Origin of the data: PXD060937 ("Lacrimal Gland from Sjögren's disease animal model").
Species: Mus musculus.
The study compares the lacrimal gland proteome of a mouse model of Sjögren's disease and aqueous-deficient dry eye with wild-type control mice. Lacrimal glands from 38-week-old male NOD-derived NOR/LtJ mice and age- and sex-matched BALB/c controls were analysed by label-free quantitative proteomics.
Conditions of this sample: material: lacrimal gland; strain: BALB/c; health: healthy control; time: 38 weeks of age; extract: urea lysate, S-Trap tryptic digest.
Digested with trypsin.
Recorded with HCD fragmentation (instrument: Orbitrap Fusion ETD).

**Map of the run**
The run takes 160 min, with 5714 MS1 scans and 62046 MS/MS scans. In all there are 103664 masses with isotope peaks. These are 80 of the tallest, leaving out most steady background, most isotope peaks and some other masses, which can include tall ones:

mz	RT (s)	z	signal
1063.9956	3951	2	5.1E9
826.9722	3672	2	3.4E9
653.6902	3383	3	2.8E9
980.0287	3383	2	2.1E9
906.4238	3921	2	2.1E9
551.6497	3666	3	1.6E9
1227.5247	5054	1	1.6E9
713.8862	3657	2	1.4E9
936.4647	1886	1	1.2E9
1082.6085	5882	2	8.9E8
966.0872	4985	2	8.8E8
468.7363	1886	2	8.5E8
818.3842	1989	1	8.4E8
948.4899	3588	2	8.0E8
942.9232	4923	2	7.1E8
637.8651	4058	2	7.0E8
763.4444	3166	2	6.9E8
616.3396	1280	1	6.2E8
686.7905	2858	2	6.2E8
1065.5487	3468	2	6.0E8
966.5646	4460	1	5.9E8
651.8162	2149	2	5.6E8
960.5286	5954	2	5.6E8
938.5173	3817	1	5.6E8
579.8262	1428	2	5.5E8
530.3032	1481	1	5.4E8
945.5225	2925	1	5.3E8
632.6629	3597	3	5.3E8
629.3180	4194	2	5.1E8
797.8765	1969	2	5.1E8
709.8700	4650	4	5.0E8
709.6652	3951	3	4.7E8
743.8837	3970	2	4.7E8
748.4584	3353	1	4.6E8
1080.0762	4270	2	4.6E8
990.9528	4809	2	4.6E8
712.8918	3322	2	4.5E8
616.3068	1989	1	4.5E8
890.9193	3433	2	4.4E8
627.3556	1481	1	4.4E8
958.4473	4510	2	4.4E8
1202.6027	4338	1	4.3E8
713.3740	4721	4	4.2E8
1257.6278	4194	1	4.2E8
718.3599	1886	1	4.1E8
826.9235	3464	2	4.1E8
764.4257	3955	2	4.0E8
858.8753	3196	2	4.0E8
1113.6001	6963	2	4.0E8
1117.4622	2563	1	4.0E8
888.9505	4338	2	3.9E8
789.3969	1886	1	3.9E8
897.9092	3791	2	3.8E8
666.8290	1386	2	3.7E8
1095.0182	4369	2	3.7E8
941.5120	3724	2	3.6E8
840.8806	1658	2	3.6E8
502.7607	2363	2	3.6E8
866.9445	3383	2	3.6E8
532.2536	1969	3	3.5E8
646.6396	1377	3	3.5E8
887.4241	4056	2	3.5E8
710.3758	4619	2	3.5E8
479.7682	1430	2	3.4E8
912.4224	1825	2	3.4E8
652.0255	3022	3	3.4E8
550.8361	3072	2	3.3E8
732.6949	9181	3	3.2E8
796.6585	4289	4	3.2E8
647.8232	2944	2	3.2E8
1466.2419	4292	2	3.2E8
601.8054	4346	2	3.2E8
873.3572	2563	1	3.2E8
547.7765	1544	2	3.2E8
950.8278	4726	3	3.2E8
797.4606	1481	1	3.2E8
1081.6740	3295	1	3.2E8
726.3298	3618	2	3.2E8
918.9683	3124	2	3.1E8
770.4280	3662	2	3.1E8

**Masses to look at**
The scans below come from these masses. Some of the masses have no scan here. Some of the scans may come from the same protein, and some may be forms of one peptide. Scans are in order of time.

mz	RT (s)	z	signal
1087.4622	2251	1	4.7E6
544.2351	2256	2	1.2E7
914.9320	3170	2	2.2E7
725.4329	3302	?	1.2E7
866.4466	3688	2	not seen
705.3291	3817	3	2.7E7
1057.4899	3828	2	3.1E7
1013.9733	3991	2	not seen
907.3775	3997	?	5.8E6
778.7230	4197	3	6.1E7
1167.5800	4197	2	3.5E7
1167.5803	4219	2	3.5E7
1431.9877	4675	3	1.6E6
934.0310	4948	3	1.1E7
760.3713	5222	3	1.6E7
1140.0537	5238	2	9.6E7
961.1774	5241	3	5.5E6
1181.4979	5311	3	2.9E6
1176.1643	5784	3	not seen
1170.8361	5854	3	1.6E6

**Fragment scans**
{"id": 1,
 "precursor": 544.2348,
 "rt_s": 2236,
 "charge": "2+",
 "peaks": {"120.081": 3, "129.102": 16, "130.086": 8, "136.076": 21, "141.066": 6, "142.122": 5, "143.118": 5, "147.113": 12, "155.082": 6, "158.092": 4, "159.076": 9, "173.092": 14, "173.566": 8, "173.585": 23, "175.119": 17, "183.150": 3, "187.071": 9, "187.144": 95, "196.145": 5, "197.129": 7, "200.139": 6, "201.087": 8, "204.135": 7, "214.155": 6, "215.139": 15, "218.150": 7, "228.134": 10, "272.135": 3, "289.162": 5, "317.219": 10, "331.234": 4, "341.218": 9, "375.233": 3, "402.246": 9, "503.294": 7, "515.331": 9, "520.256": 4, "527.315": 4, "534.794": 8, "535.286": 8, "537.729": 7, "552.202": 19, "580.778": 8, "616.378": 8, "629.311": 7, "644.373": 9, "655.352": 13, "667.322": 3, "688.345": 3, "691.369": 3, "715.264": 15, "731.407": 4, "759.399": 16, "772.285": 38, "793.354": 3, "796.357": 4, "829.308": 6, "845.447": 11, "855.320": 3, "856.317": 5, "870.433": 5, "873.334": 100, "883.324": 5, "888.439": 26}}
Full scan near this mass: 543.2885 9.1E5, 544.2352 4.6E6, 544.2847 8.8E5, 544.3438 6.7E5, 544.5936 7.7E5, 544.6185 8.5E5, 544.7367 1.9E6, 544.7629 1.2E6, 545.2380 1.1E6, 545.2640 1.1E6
Peptide call: TITGYC[Methylthio]NNR
Estimated probability: 0.99
Could also be: none close
Peak assignments: 136.076 = imm Y | 141.066 = int TG-H2O | 158.092 = y1-NH3+ | 159.076 = int TG | 175.119 = y1+ | 187.144 = a2+ | 197.129 = b2-H2O+ | 215.139 = b2+ | 272.135 = y2-NH3+ | 289.162 = y2+ | 552.202 = y4+ | 715.264 = y5+ | 772.285 = y6+ | 855.320 = y7-H2O+ | 873.334 = y7+

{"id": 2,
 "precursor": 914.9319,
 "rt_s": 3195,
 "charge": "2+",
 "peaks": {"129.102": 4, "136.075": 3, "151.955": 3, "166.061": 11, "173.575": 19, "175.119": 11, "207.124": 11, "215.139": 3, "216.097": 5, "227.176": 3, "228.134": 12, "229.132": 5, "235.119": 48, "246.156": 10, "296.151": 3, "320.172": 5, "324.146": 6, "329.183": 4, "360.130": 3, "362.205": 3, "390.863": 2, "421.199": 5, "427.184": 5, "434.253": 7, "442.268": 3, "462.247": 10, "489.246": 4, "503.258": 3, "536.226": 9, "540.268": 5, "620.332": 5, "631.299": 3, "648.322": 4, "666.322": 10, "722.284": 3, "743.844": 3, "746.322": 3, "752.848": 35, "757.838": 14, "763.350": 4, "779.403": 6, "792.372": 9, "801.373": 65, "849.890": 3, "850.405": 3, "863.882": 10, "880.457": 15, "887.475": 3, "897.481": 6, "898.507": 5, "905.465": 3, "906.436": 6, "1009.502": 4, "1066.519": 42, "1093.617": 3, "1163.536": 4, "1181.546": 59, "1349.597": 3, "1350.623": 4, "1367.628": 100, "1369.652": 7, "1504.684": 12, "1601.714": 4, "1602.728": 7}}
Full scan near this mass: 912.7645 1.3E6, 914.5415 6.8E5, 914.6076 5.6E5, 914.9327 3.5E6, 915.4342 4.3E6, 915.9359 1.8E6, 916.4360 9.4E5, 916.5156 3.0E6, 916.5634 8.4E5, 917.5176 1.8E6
Peptide call: LNPHWDGETLYQEAR
Estimated probability: 0.99
Could also be: none close
Peak assignments: 136.075 = imm Y | 175.119 = y1+ | 207.124 = int PH-CO | 215.139 = int TL | 228.134 = b2+ | 229.132 = y2-NH3+ | 235.119 = int PH | 246.156 = y2+ | 296.151 = int HW-CO | 324.146 = int HW | 421.199 = int PHW | 434.253 = a4+ | 462.247 = b4+ | 503.258 = y4+ | 536.226 = int PHWD | 620.332 = a5+ | 631.299 = b5-NH3+ | 648.322 = b5+ | 666.322 = y5+ | 743.844 = y12-H2O++ | 746.322 = b6-NH3+ | 752.848 = y12++ | 763.350 = b6+ | 779.403 = y6+ | 792.372 = b13++ | 801.373 = y13++ | 849.890 = y14-NH3++ | 880.457 = y7+ | 906.436 = parent-NH3++ | 1009.502 = y8+ | 1066.519 = y9+ | 1163.536 = b10+ | 1181.546 = y10+ | 1349.597 = y11-H2O+ | 1367.628 = y11+ | 1504.684 = y12+ | 1601.714 = y13+ | 1602.728 = y13+ M+1

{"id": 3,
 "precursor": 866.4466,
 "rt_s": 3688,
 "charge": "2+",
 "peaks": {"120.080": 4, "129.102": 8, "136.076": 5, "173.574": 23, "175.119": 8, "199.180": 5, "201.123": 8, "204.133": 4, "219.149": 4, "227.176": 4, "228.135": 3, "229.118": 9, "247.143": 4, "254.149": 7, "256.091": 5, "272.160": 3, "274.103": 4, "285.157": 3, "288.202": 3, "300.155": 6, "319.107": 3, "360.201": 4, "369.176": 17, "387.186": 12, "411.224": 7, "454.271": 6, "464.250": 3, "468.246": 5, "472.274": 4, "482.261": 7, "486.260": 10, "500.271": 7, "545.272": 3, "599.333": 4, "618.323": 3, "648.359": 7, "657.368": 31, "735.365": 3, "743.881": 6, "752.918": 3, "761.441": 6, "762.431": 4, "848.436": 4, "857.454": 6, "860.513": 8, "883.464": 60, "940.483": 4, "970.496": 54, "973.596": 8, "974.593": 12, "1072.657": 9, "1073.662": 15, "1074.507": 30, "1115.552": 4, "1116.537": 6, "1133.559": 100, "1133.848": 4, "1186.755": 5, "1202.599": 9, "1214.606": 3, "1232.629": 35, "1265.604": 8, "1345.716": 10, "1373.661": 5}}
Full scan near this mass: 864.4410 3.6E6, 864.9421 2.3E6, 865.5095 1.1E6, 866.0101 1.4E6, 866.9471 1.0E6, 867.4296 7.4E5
Peptide call: LDASLVYSPEPSLANR
Estimated probability: 0.99
Could also be: none close
Peak assignments: 136.076 = imm Y | 175.119 = y1+ | 201.123 = a2+ | 229.118 = b2+ | 256.091 = int DAS-H2O | 272.160 = a3+ | 274.103 = int DAS | 300.155 = b3+ | 360.201 = y3+ | 369.176 = b4-H2O+ | 387.186 = b4+ | 472.274 = a5+ | 482.261 = b5-H2O+ | 500.271 = b5+ | 657.368 = y6+ | 743.881 = y14-NH3++ | 883.464 = y8+ | 970.496 = y9+ | 1115.552 = y10-H2O+ | 1116.537 = y10-NH3+ | 1133.559 = y10+ | 1214.606 = y11-H2O+ | 1232.629 = y11+ | 1345.716 = y12+

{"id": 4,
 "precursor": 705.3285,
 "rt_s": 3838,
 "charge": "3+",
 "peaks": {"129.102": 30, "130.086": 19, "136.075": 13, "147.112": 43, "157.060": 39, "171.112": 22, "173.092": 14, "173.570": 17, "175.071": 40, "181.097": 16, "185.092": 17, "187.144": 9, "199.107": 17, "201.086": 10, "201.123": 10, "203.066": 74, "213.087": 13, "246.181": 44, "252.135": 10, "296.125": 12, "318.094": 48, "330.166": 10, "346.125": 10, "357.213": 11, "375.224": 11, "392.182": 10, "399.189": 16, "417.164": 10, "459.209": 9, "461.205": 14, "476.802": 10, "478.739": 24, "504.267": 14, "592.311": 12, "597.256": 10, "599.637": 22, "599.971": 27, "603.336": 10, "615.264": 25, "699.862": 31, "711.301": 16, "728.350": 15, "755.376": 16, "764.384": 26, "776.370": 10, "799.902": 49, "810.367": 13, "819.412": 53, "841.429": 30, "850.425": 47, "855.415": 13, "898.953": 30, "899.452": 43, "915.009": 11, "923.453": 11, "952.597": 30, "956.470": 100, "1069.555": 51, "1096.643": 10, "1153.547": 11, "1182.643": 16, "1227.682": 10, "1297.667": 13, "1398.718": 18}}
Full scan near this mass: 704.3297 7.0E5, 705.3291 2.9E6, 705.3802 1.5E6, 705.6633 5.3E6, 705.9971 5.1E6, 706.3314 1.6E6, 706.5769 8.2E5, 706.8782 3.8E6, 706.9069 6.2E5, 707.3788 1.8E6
Peptide call: SDDPTAETDIIHDTVEEVK
Estimated probability: 0.99
Could also be: none close
Peak assignments: 129.102 = y1-H2O+ | 130.086 = y1-NH3+ | 147.112 = y1+ | 171.112 = int PT-CO | 173.092 = int TA | 175.071 = a2+ | 181.097 = int PT-H2O | 185.092 = int DP-CO | 199.107 = int PT | 201.086 = int AE | 201.123 = int TV | 203.066 = b2+ | 213.087 = int DP | 246.181 = y2+ | 318.094 = b3+ | 330.166 = int TDI | 346.125 = int ETD | 357.213 = y3-H2O+ | 375.224 = y3+ | 399.189 = int PTAE | 417.164 = int AETD | 459.209 = int ETDI | 478.739 = y8++ | 504.267 = y4+ | 599.637 = y16+++ | 599.971 = y16+++ M+1 | 603.336 = y5+ | 615.264 = int PTAETD | 699.862 = y12++ | 755.376 = y13-H2O++ | 764.384 = y13++ | 799.902 = y14++ | 819.412 = y7+ | 850.425 = y15++ | 898.953 = y16++ | 899.452 = y16++ M+1 | 956.470 = y8+ | 1069.555 = y9+ | 1182.643 = y10+ | 1297.667 = y11+ | 1398.718 = y12+

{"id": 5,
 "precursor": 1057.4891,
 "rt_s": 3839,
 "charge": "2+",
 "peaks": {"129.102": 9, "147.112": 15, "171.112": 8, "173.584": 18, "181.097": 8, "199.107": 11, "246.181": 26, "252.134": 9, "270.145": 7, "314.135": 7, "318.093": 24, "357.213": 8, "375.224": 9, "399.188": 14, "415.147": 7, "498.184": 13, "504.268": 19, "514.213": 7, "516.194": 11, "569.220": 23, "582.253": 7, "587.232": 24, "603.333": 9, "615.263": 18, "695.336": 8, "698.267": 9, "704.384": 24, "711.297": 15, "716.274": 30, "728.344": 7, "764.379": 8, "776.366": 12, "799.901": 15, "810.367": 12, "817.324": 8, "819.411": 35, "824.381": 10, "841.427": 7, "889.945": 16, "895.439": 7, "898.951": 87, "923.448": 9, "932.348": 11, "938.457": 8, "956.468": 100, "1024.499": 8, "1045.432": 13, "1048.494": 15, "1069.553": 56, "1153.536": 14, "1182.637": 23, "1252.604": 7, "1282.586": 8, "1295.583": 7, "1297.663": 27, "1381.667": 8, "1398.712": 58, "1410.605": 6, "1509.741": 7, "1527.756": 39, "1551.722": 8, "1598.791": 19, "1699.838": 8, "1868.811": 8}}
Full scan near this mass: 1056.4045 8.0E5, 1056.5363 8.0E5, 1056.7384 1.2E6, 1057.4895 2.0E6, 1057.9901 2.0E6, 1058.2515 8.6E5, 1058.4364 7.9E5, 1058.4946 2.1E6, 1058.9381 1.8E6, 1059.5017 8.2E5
The same neutral mass as scan 4, at another charge and at about the same time. The peaks in common include that scan's y8+, y9+, y10+, y11+, y12+, y13++, y14++ and y16++.
Peptide call: SDDPTAETDIIHDTVEEVK
Estimated probability: 0.99
Could also be: none close
Peak assignments: 129.102 = y1-H2O+ | 147.112 = y1+ | 171.112 = int PT-CO | 181.097 = int PT-H2O | 199.107 = int PT | 246.181 = y2+ | 252.134 = int PTA-H2O | 270.145 = int PTA | 314.135 = int DPT | 318.093 = b3+ | 357.213 = y3-H2O+ | 375.224 = y3+ | 399.188 = int PTAE | 415.147 = b4+ | 498.184 = b5-H2O+ | 504.268 = y4+ | 516.194 = b5+ | 569.220 = b6-H2O+ | 587.232 = b6+ | 603.333 = y5+ | 615.263 = int PTAETD | 698.267 = b7-H2O+ | 704.384 = y6+ | 716.274 = b7+ | 764.379 = y13++ | 799.901 = y14++ | 817.324 = b8+ | 819.411 = y7+ | 889.945 = y16-H2O++ | 898.951 = y16++ | 932.348 = b9+ | 938.457 = y8-H2O+ | 956.468 = y8+ | 1045.432 = b10+ | 1048.494 = parent-H2O++ | 1069.553 = y9+ | 1182.637 = y10+ | 1295.583 = b12+ | 1297.663 = y11+ | 1398.712 = y12+ | 1410.605 = b13+ | 1509.741 = y13-H2O+ | 1527.756 = y13+ | 1598.791 = y14+ | 1699.838 = y15+ | 1868.811 = b17+

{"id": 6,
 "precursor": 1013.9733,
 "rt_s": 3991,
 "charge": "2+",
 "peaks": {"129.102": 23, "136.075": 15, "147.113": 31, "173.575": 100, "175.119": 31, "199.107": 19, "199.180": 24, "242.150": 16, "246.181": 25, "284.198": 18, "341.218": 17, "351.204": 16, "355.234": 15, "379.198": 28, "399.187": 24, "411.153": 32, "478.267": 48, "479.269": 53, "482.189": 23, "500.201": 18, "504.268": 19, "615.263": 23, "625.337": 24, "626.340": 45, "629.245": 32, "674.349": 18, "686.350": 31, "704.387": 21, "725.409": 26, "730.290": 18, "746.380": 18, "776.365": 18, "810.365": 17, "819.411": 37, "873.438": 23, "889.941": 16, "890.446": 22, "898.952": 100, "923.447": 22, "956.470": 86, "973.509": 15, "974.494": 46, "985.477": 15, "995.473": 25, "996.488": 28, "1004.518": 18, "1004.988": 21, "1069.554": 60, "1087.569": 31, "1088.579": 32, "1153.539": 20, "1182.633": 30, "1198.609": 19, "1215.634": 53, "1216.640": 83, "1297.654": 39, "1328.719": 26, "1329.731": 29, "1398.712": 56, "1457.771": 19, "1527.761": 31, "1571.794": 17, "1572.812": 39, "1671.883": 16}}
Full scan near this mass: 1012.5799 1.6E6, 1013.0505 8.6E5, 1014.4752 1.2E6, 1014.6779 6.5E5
Relative to scan 5, the neutral mass is about 87.03 Da lighter. Recurring here: scan 5's y7+, y8+, y9+, y10+, y11+, y12+, y13+ and y16++. Moved by the same mass: scan 5's b6+ to 500.201 (b5+ here), b7+ to 629.245 (b6+ here), b8+ to 730.290 (b7+ here).
Peptide call: DDPTAETDIIHDTVEEVK
Estimated probability: 0.99
Could also be: none close
Peak assignments: 129.102 = y1-H2O+ | 147.113 = y1+ | 246.181 = y2+ | 399.187 = int PTAE | 411.153 = b4-H2O+ | 482.189 = b5-H2O+ | 500.201 = b5+ | 504.268 = y4+ | 615.263 = int PTAETD | 629.245 = b6+ | 704.387 = y6+ | 730.290 = b7+ | 819.411 = y7+ | 889.941 = y16-H2O++ | 890.446 = y16-NH3++ | 898.952 = y16++ | 956.470 = y8+ | 1069.554 = y9+ | 1182.633 = y10+ | 1297.654 = y11+ | 1398.712 = y12+ | 1527.761 = y13+

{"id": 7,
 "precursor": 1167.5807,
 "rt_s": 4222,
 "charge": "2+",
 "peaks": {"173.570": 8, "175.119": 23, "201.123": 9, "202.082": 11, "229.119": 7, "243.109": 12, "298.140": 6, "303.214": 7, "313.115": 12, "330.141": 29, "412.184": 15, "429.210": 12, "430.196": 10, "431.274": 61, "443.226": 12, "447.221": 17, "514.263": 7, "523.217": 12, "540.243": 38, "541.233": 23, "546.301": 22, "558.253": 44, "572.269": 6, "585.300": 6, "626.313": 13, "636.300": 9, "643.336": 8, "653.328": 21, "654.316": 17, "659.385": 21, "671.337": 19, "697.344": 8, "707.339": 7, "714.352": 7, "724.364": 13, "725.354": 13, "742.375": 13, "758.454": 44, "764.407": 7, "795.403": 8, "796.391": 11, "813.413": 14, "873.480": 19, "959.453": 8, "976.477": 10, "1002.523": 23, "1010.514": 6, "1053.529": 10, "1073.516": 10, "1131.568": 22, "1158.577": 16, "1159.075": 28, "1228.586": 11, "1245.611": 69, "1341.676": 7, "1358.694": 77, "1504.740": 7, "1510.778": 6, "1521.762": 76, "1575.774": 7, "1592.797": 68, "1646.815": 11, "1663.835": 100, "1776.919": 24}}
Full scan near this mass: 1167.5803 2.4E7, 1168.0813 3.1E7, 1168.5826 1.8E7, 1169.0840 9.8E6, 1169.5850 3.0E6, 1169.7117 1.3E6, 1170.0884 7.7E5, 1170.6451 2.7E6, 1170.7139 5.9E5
Peptide call: EVSNQIAAYLNEEDVLDQKR
Estimated probability: 0.99
Could also be: none close
Peak assignments: 175.119 = y1+ | 201.123 = a2+ | 202.082 = int SN | 229.119 = b2+ | 243.109 = int NQ | 298.140 = b3-H2O+ | 303.214 = y2+ | 330.141 = int SNQ | 412.184 = b4-H2O+ | 429.210 = int VSNQ | 430.196 = b4+ | 431.274 = y3+ | 443.226 = int SNQI | 540.243 = b5-H2O+ | 546.301 = y4+ | 558.253 = b5+ | 653.328 = b6-H2O+ | 654.316 = b6-NH3+ | 659.385 = y5+ | 671.337 = b6+ | 724.364 = b7-H2O+ | 725.354 = b7-NH3+ | 742.375 = b7+ | 758.454 = y6+ | 795.403 = b8-H2O+ | 796.391 = b8-NH3+ | 813.413 = b8+ | 873.480 = y7+ | 959.453 = b9-NH3+ | 976.477 = b9+ | 1002.523 = y8+ | 1053.529 = y18++ | 1131.568 = y9+ | 1158.577 = parent-H2O++ | 1159.075 = parent-NH3++ | 1228.586 = y10-NH3+ | 1245.611 = y10+ | 1341.676 = y11-NH3+ | 1358.694 = y11+ | 1504.740 = y12-NH3+ | 1521.762 = y12+ | 1575.774 = y13-NH3+ | 1592.797 = y13+ | 1646.815 = y14-NH3+ | 1663.835 = y14+ | 1776.919 = y15+

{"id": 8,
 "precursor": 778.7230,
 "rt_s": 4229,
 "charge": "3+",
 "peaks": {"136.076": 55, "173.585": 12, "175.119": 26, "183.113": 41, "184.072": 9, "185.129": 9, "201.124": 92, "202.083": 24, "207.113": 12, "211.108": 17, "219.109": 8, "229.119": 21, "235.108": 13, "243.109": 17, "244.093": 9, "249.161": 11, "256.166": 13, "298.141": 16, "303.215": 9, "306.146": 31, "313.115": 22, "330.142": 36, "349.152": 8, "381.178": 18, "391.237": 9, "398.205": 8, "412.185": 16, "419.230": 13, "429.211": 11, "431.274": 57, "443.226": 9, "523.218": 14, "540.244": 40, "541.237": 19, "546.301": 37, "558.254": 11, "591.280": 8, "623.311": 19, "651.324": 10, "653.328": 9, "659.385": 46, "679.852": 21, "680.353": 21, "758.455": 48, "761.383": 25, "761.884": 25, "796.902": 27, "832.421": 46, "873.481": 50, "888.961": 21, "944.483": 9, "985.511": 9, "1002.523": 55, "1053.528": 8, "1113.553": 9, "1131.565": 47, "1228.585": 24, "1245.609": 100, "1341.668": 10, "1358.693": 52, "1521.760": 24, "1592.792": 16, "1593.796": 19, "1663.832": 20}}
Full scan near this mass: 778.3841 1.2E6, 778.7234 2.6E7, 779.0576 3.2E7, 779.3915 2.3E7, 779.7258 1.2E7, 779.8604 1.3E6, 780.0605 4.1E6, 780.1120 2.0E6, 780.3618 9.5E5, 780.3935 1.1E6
The same neutral mass as scan 7, in a different charge state and at about the same time. The peaks in common include scan 7's y8+, y9+, y10+, y11+, y12+, y13+, y14+ and y18++.
Peptide call: EVSNQIAAYLNEEDVLDQKR
Estimated probability: 0.99
Could also be: none close
Peak assignments: 136.076 = imm Y | 175.119 = y1+ | 184.072 = int SN-H2O | 185.129 = int IA | 201.124 = a2+ | 202.083 = int SN | 207.113 = int AY-CO | 211.108 = b2-H2O+ | 229.119 = b2+ | 235.108 = int AY | 243.109 = int NQ | 244.093 = int NE | 256.166 = int IAA | 298.141 = b3-H2O+ | 303.215 = y2+ | 306.146 = int AAY | 330.142 = int SNQ | 412.185 = b4-H2O+ | 419.230 = int IAAY | 429.211 = int VSNQ | 431.274 = y3+ | 443.226 = int SNQI | 540.244 = b5-H2O+ | 546.301 = y4+ | 558.254 = b5+ | 623.311 = y10++ | 653.328 = b6-H2O+ | 659.385 = y5+ | 679.852 = y11++ | 680.353 = y11++ M+1 | 758.455 = y6+ | 761.383 = y12++ | 761.884 = y12++ M+1 | 796.902 = y13++ | 832.421 = y14++ | 873.481 = y7+ | 888.961 = y15++ | 944.483 = y16-NH3++ | 1002.523 = y8+ | 1053.528 = y18++ | 1113.553 = y9-H2O+ | 1131.565 = y9+ | 1228.585 = y10-NH3+ | 1245.609 = y10+ | 1341.668 = y11-NH3+ | 1358.693 = y11+ | 1521.760 = y12+ | 1592.792 = y13+ | 1593.796 = y13+ M+1 | 1663.832 = y14+

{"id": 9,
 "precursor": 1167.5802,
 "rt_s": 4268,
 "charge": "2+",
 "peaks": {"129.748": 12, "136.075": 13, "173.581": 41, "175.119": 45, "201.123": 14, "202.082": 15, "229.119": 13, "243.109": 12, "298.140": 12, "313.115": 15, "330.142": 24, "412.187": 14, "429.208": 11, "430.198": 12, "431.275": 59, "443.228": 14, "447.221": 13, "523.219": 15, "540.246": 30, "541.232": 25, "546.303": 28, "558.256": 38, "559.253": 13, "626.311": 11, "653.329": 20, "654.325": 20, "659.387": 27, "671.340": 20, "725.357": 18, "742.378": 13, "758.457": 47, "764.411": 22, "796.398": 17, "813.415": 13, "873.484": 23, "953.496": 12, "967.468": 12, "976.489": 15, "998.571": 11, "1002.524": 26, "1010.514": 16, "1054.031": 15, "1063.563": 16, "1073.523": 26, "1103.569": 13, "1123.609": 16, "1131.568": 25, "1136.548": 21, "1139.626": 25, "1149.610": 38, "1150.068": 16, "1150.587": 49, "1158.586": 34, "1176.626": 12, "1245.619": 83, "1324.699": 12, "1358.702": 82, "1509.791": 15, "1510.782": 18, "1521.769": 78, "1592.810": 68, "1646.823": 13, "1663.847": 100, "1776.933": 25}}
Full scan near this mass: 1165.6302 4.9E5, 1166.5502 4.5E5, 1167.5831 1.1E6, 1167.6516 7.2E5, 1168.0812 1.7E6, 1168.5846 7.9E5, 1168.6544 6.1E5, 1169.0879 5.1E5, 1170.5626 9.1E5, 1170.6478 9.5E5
Same precursor as scan 7. The peaks in common include that scan's y8+, y9+, y10+, y11+, y12+, y13+, y14+ and y15+.
Peptide call: EVSNQIAAYLNEEDVLDQKR
Estimated probability: 0.99
Could also be: none close
Peak assignments: 136.075 = imm Y | 175.119 = y1+ | 201.123 = a2+ | 202.082 = int SN | 229.119 = b2+ | 243.109 = int NQ | 298.140 = b3-H2O+ | 330.142 = int SNQ | 412.187 = b4-H2O+ | 430.198 = b4+ | 431.275 = y3+ | 443.228 = int SNQI | 540.246 = b5-H2O+ | 541.232 = b5-NH3+ | 546.303 = y4+ | 558.256 = b5+ | 653.329 = b6-H2O+ | 659.387 = y5+ | 671.340 = b6+ | 725.357 = b7-NH3+ | 742.378 = b7+ | 758.457 = y6+ | 796.398 = b8-NH3+ | 813.415 = b8+ | 873.484 = y7+ | 976.489 = b9+ | 1002.524 = y8+ | 1131.568 = y9+ | 1158.586 = parent-H2O++ | 1245.619 = y10+ | 1358.702 = y11+ | 1521.769 = y12+ | 1592.810 = y13+ | 1646.823 = y14-NH3+ | 1663.847 = y14+ | 1776.933 = y15+

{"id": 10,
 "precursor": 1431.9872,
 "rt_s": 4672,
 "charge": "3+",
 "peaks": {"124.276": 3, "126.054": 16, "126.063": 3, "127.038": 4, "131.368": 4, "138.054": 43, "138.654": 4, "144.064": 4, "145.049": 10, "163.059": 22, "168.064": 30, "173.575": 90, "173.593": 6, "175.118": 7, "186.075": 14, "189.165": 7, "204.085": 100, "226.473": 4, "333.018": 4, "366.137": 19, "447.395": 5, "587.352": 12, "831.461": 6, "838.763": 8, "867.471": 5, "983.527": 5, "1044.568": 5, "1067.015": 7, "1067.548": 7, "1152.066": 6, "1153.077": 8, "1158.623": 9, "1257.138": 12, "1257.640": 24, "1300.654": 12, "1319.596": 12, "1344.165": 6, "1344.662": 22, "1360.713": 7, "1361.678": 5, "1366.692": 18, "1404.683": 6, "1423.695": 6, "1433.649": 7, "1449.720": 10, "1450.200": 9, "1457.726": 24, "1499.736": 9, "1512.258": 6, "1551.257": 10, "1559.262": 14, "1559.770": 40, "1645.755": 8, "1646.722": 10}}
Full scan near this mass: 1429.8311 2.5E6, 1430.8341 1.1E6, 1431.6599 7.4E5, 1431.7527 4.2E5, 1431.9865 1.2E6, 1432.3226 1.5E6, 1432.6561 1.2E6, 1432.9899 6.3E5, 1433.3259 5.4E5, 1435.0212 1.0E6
Peptide call: N[Glycan:HexNAc2Hex6]LSSPLGLMAVNEEVSDNGRPFPPFVK picked at isotope +1
Estimated probability: 0.90
Could also be: none close
Peak assignments: 138.054 = HexNAc fragment oxonium | 144.064 = HexNAc fragment oxonium | 168.064 = HexNAc-2H2O oxonium | 186.075 = HexNAc-H2O oxonium | 204.085 = HexNAc oxonium | 366.137 = HexHexNAc oxonium | 587.352 = y5+ | 831.461 = y7+ | 1067.015 = y19++ | 1152.066 = y21++ | 1158.623 = y10+ | 1257.138 = y23++ | 1257.640 = y23++ M+1 | 1300.654 = y24++ | 1344.165 = y25++ | 1344.662 = y25++ M+1 | 1360.713 = y12+ | 1457.726 = Y0++ | 1559.262 = Y1++ | 1559.770 = Y1++ M+1

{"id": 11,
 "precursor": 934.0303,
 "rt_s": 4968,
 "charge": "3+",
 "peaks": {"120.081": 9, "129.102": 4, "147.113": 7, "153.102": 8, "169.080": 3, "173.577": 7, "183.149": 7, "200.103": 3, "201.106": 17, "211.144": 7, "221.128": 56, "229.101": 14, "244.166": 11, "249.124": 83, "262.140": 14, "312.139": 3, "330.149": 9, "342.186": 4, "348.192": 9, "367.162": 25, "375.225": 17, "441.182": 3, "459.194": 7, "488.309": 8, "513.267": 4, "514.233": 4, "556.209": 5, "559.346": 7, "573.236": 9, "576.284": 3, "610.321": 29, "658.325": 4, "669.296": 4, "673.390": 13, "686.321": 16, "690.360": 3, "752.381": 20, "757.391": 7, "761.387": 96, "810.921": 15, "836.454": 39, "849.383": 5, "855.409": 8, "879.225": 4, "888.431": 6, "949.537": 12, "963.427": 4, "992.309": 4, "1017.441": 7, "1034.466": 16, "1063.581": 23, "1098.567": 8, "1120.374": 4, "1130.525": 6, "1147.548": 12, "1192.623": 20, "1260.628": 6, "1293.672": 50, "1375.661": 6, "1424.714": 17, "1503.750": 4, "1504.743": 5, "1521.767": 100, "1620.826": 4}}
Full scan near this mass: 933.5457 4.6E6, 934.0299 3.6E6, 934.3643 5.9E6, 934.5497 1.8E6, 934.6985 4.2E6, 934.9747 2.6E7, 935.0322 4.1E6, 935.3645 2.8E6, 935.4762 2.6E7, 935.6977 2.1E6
Peptide call: AQC[Methylthio]DEHC[Methylthio]IQGDNC[Methylthio]FPIMFPPGDPK
Estimated probability: 0.90
Could also be: none close
Peak assignments: 120.081 = imm F | 129.102 = y1-H2O+ | 147.113 = y1+ | 200.103 = b2+ | 244.166 = y2+ | 513.267 = y5+ | 610.321 = y6+ | 757.391 = y7+ | 879.225 = b7+ | 888.431 = y8+ | 992.309 = b8+ | 1098.567 = y10+ | 1120.374 = b9+
Further peaks fit a co-eluting peptide: TFVPMTENIYNAIIDK, charge 2, m/z 934.97; its peaks: 249.124 = b2+ | 262.140 = y2+ | 348.192 = b3+ | 375.225 = y3+ | 488.309 = y4+ | 559.346 = y5+ | 576.284 = b5+ | 673.390 = y6+ | 836.454 = y7+ | 949.537 = y8+ | 1063.581 = y9+ | 1192.623 = y10+ | 1293.672 = y11+ | 1424.714 = y12+ | 1521.767 = y13+ | 1620.826 = y14+

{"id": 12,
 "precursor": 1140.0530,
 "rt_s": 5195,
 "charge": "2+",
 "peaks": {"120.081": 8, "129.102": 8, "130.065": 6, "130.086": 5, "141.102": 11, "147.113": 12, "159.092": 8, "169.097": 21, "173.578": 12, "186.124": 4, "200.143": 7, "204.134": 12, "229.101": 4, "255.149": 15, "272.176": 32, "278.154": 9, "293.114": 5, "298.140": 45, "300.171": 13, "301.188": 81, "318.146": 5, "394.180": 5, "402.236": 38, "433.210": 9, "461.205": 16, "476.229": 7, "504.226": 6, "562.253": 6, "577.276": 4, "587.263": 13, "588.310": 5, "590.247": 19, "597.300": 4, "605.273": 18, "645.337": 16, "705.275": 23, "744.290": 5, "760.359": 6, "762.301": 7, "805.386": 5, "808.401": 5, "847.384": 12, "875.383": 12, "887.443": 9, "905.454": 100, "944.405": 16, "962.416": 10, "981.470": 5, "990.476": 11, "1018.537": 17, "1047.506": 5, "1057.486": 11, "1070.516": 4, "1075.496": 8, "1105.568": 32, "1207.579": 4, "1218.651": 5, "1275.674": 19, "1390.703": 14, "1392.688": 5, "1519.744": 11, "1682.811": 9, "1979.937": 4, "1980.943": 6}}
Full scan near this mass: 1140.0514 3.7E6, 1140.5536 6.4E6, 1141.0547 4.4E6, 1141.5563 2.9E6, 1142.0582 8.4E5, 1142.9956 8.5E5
Peptide call: WLPAEYEDGLSLPYGWTPGK
Estimated probability: 0.99
Could also be: none close
Peak assignments: 129.102 = y1-H2O+ | 130.086 = y1-NH3+ | 141.102 = int PA-CO | 147.113 = y1+ | 159.092 = imm W | 169.097 = int PA | 186.124 = y2-H2O+ | 204.134 = y2+ | 272.176 = a2+ | 293.114 = int EY | 298.140 = int PAE | 300.171 = b2+ | 301.188 = y3+ | 318.146 = int PYG | 402.236 = y4+ | 461.205 = int PAEY | 504.226 = int PYGW | 588.310 = y5+ | 590.247 = int PAEYE | 597.300 = b5+ | 605.273 = int PYGWT | 645.337 = y6+ | 705.275 = int PAEYED | 760.359 = b6+ | 808.401 = y7+ | 887.443 = y8-H2O+ | 905.454 = y8+ | 981.470 = y18-H2O++ | 990.476 = y18++ | 1018.537 = y9+ | 1105.568 = y10+ | 1218.651 = y11+ | 1275.674 = y12+ | 1390.703 = y13+ | 1519.744 = y14+ | 1682.811 = y15+ | 1979.937 = y18+ | 1980.943 = y18+ M+1

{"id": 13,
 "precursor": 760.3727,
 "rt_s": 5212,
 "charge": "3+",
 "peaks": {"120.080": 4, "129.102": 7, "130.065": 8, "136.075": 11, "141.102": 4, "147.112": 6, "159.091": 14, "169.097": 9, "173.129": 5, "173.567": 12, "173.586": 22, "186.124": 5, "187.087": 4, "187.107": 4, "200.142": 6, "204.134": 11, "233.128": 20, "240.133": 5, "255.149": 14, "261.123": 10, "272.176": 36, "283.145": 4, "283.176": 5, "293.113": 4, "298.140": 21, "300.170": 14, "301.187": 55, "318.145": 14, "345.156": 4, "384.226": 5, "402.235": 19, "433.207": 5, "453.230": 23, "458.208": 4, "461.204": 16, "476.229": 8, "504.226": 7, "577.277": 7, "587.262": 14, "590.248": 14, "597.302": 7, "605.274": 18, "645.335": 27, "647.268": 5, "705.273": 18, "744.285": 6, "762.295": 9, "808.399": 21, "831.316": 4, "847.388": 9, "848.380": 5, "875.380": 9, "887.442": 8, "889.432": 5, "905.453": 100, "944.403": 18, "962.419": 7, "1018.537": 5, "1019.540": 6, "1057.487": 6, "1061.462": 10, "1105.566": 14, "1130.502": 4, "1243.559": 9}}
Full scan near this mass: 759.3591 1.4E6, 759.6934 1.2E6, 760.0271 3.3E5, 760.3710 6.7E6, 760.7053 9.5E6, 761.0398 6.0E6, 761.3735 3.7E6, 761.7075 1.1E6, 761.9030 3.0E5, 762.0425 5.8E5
Same neutral mass as scan 12, at another charge and at about the same time. Shared peaks include scan 12's y2+, y3+, y4+, y6+, y7+, y8+, y9+ and y10+.
Peptide call: WLPAEYEDGLSLPYGWTPGK
Estimated probability: 0.99
Could also be: none close
Peak assignments: 129.102 = y1-H2O+ | 136.075 = imm Y | 141.102 = int PA-CO | 147.112 = y1+ | 159.091 = imm W | 169.097 = int PA | 186.124 = y2-H2O+ | 187.107 = y2-NH3+ | 204.134 = y2+ | 233.128 = int PY-CO | 261.123 = int PY | 272.176 = a2+ | 283.176 = y3-H2O+ | 293.113 = int EY | 298.140 = int PAE | 300.170 = b2+ | 301.187 = y3+ | 318.145 = int PYG | 345.156 = int GWT | 384.226 = y4-H2O+ | 402.235 = y4+ | 453.230 = y8++ | 461.204 = int PAEY | 504.226 = int PYGW | 590.248 = int PAEYE | 597.302 = b5+ | 605.274 = int PYGWT | 645.335 = y6+ | 705.273 = int PAEYED | 808.399 = y7+ | 887.442 = y8-H2O+ | 905.453 = y8+ | 1018.537 = y9+ | 1019.540 = y9+ M+1 | 1061.462 = b9+ | 1105.566 = y10+ | 1243.559 = b11-H2O+

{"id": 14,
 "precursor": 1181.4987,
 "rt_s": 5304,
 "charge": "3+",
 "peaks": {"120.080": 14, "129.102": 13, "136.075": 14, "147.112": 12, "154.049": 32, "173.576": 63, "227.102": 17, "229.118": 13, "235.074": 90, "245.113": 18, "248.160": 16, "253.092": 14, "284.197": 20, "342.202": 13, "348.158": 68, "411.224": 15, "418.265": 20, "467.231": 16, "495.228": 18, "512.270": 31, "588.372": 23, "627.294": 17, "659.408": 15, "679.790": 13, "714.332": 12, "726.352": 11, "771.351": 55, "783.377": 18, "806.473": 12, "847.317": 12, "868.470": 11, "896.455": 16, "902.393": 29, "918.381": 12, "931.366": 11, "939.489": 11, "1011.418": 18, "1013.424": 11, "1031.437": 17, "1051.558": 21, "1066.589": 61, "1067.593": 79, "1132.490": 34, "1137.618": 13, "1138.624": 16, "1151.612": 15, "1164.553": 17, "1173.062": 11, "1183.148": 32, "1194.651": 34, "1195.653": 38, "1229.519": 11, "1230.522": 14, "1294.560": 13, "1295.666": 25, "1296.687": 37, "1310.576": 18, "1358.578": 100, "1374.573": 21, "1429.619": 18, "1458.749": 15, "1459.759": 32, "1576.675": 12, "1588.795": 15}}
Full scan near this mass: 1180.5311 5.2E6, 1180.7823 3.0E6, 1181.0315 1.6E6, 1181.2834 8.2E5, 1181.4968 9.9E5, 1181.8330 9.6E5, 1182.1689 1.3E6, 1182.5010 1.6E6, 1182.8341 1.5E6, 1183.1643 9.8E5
Peptide call: SM[Oxidation]LFMQWGQIVDHDM[Oxidation]DFAPETEMGSDTYTK
Estimated probability: 0.70
Could also be: SM[Oxidation]LFM[Oxidation]QWGQIVDHDMDFAPETEMGSDTYTK (confidence 0.30)
Too few site-determining ions to place the modification firmly.
Peak assignments (top candidate): 120.080 = imm F | 129.102 = y1-H2O+ | 136.075 = imm Y | 147.112 = y1+ | 235.074 = b2+ | 248.160 = y2+ | 348.158 = b3+ | 411.224 = y3+ | 467.231 = a4+ | 495.228 = b4+ | 512.270 = y4+ | 627.294 = y5+ | 679.790 = y12++ | 714.332 = y6+ | 771.351 = y7+ | 902.393 = y8+ | 1013.424 = y9-H2O+ | 1031.437 = y9+ | 1132.490 = y10+ | 1358.578 = y12+ | 1429.619 = y13+ | 1576.675 = y14+

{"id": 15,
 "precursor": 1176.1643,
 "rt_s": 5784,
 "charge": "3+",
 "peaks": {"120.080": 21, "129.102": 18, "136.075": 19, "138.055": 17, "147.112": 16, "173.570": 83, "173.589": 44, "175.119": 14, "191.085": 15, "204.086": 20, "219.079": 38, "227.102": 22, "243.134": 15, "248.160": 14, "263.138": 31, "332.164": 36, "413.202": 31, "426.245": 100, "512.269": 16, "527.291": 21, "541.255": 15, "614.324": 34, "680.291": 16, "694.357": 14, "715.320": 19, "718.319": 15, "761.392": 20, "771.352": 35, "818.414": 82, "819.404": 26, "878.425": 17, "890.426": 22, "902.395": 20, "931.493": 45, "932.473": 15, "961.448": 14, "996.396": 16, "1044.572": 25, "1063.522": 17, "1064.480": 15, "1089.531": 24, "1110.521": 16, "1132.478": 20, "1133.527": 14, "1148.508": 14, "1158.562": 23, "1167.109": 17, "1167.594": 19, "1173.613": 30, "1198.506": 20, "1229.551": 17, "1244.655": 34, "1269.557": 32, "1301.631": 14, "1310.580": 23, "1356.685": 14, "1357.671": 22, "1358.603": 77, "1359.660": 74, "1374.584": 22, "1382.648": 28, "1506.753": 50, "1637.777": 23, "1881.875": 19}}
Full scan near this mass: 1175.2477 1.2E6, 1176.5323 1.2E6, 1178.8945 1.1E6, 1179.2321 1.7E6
Peptide call: SMLFM[Oxidation]QWGQIVDHDMDFAPETEMGSDTYTK
Estimated probability: 0.45
Could also be: SMLFMQWGQIVDHDM[Oxidation]DFAPETEMGSDTYTK (confidence 0.40)
Too few site-determining ions to place the modification firmly.
Peak assignments (top candidate): 120.080 = imm F | 129.102 = y1-H2O+ | 136.075 = imm Y | 147.112 = y1+ | 191.085 = a2+ | 219.079 = b2+ | 248.160 = y2+ | 332.164 = b3+ | 512.269 = y4+ | 715.320 = y13++ | 771.352 = y7+ | 902.395 = y8+ | 1132.478 = y10+ | 1358.603 = y12+

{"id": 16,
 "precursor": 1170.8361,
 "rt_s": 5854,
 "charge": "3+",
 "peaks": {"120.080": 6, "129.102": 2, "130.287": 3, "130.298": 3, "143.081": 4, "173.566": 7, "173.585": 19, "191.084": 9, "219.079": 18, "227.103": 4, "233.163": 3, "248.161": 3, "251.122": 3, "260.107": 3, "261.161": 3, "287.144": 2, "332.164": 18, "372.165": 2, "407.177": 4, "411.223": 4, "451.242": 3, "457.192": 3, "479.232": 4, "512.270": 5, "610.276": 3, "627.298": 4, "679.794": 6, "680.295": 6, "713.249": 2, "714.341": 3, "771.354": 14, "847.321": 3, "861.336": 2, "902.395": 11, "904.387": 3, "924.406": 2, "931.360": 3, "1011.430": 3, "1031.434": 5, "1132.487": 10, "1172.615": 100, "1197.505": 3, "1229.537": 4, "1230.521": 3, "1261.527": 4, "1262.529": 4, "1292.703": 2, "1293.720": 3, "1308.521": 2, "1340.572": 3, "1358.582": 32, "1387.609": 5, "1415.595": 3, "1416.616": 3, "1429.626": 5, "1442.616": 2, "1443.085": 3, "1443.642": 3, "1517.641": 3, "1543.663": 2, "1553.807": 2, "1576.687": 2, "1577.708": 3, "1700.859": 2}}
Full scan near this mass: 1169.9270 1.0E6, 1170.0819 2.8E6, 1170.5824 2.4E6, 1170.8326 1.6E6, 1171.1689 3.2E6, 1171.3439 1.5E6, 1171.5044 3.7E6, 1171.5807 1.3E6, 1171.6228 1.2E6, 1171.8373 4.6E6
Peptide call: SMLFMQWGQIVDHDMDFAPETEMGSDTYTK
Estimated probability: 0.99
Could also be: none close
Peak assignments: 120.080 = imm F | 129.102 = y1-H2O+ | 191.084 = a2+ | 219.079 = b2+ | 227.103 = int PE | 233.163 = int LF-CO | 248.161 = y2+ | 260.107 = int MQ | 261.161 = int LF | 332.164 = b3+ | 372.165 = int QWG | 407.177 = int FMQ | 411.223 = y3+ | 451.242 = a4+ | 457.192 = int PETE | 479.232 = b4+ | 512.270 = y4+ | 610.276 = b5+ | 627.298 = y5+ | 679.794 = y12++ | 680.295 = y12++ M+1 | 714.341 = y6+ | 771.354 = y7+ | 902.395 = y8+ | 924.406 = b7+ | 1031.434 = y9+ | 1132.487 = y10+ | 1261.527 = y11+ | 1262.529 = y11+ M+1 | 1340.572 = y12-H2O+ | 1358.582 = y12+ | 1429.626 = y13+ | 1442.616 = b25++ | 1576.687 = y14+

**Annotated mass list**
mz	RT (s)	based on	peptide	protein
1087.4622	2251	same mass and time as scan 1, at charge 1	TITGYC[Methylthio]NNR	Lpo
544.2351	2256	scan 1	TITGYC[Methylthio]NNR	Lpo
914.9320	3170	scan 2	LNPHWDGETLYQEAR	a variant or close relative of Lpo
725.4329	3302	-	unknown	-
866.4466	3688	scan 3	LDASLVYSPEPSLANR	Lpo
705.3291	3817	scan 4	SDDPTAETDIIHDTVEEVK	Lpo
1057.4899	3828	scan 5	SDDPTAETDIIHDTVEEVK	Lpo
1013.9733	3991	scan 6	DDPTAETDIIHDTVEEVK	Lpo
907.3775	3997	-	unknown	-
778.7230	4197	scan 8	EVSNQIAAYLNEEDVLDQKR	Lpo
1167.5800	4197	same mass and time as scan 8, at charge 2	EVSNQIAAYLNEEDVLDQKR	Lpo
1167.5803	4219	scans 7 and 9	EVSNQIAAYLNEEDVLDQKR	Lpo
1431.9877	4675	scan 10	N[Glycan:HexNAc2Hex6]LSSPLGLMAVNEEVSDNGRPFPPFVK picked at isotope +1	Lpo
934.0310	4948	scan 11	AQC[Methylthio]DEHC[Methylthio]IQGDNC[Methylthio]FPIMFPPGDPK	Lpo
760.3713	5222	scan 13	WLPAEYEDGLSLPYGWTPGK	Lpo
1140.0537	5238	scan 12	WLPAEYEDGLSLPYGWTPGK	Lpo
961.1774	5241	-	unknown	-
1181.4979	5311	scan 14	SM[Oxidation]LFMQWGQIVDHDM[Oxidation]DFAPETEMGSDTYTK (site uncertain)	Lpo
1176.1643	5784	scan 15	SMLFM[Oxidation]QWGQIVDHDMDFAPETEMGSDTYTK (site uncertain)	Lpo
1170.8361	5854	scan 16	SMLFMQWGQIVDHDMDFAPETEMGSDTYTK	Lpo

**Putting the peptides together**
- Scans 1, 2, 3, 4, 5, 6, 7, 8, 9, 10, 11, 12, 13, 14, 15 and 16: 10 peptides of Lactoperoxidase (Lpo, Q5SW46) or of its close relatives.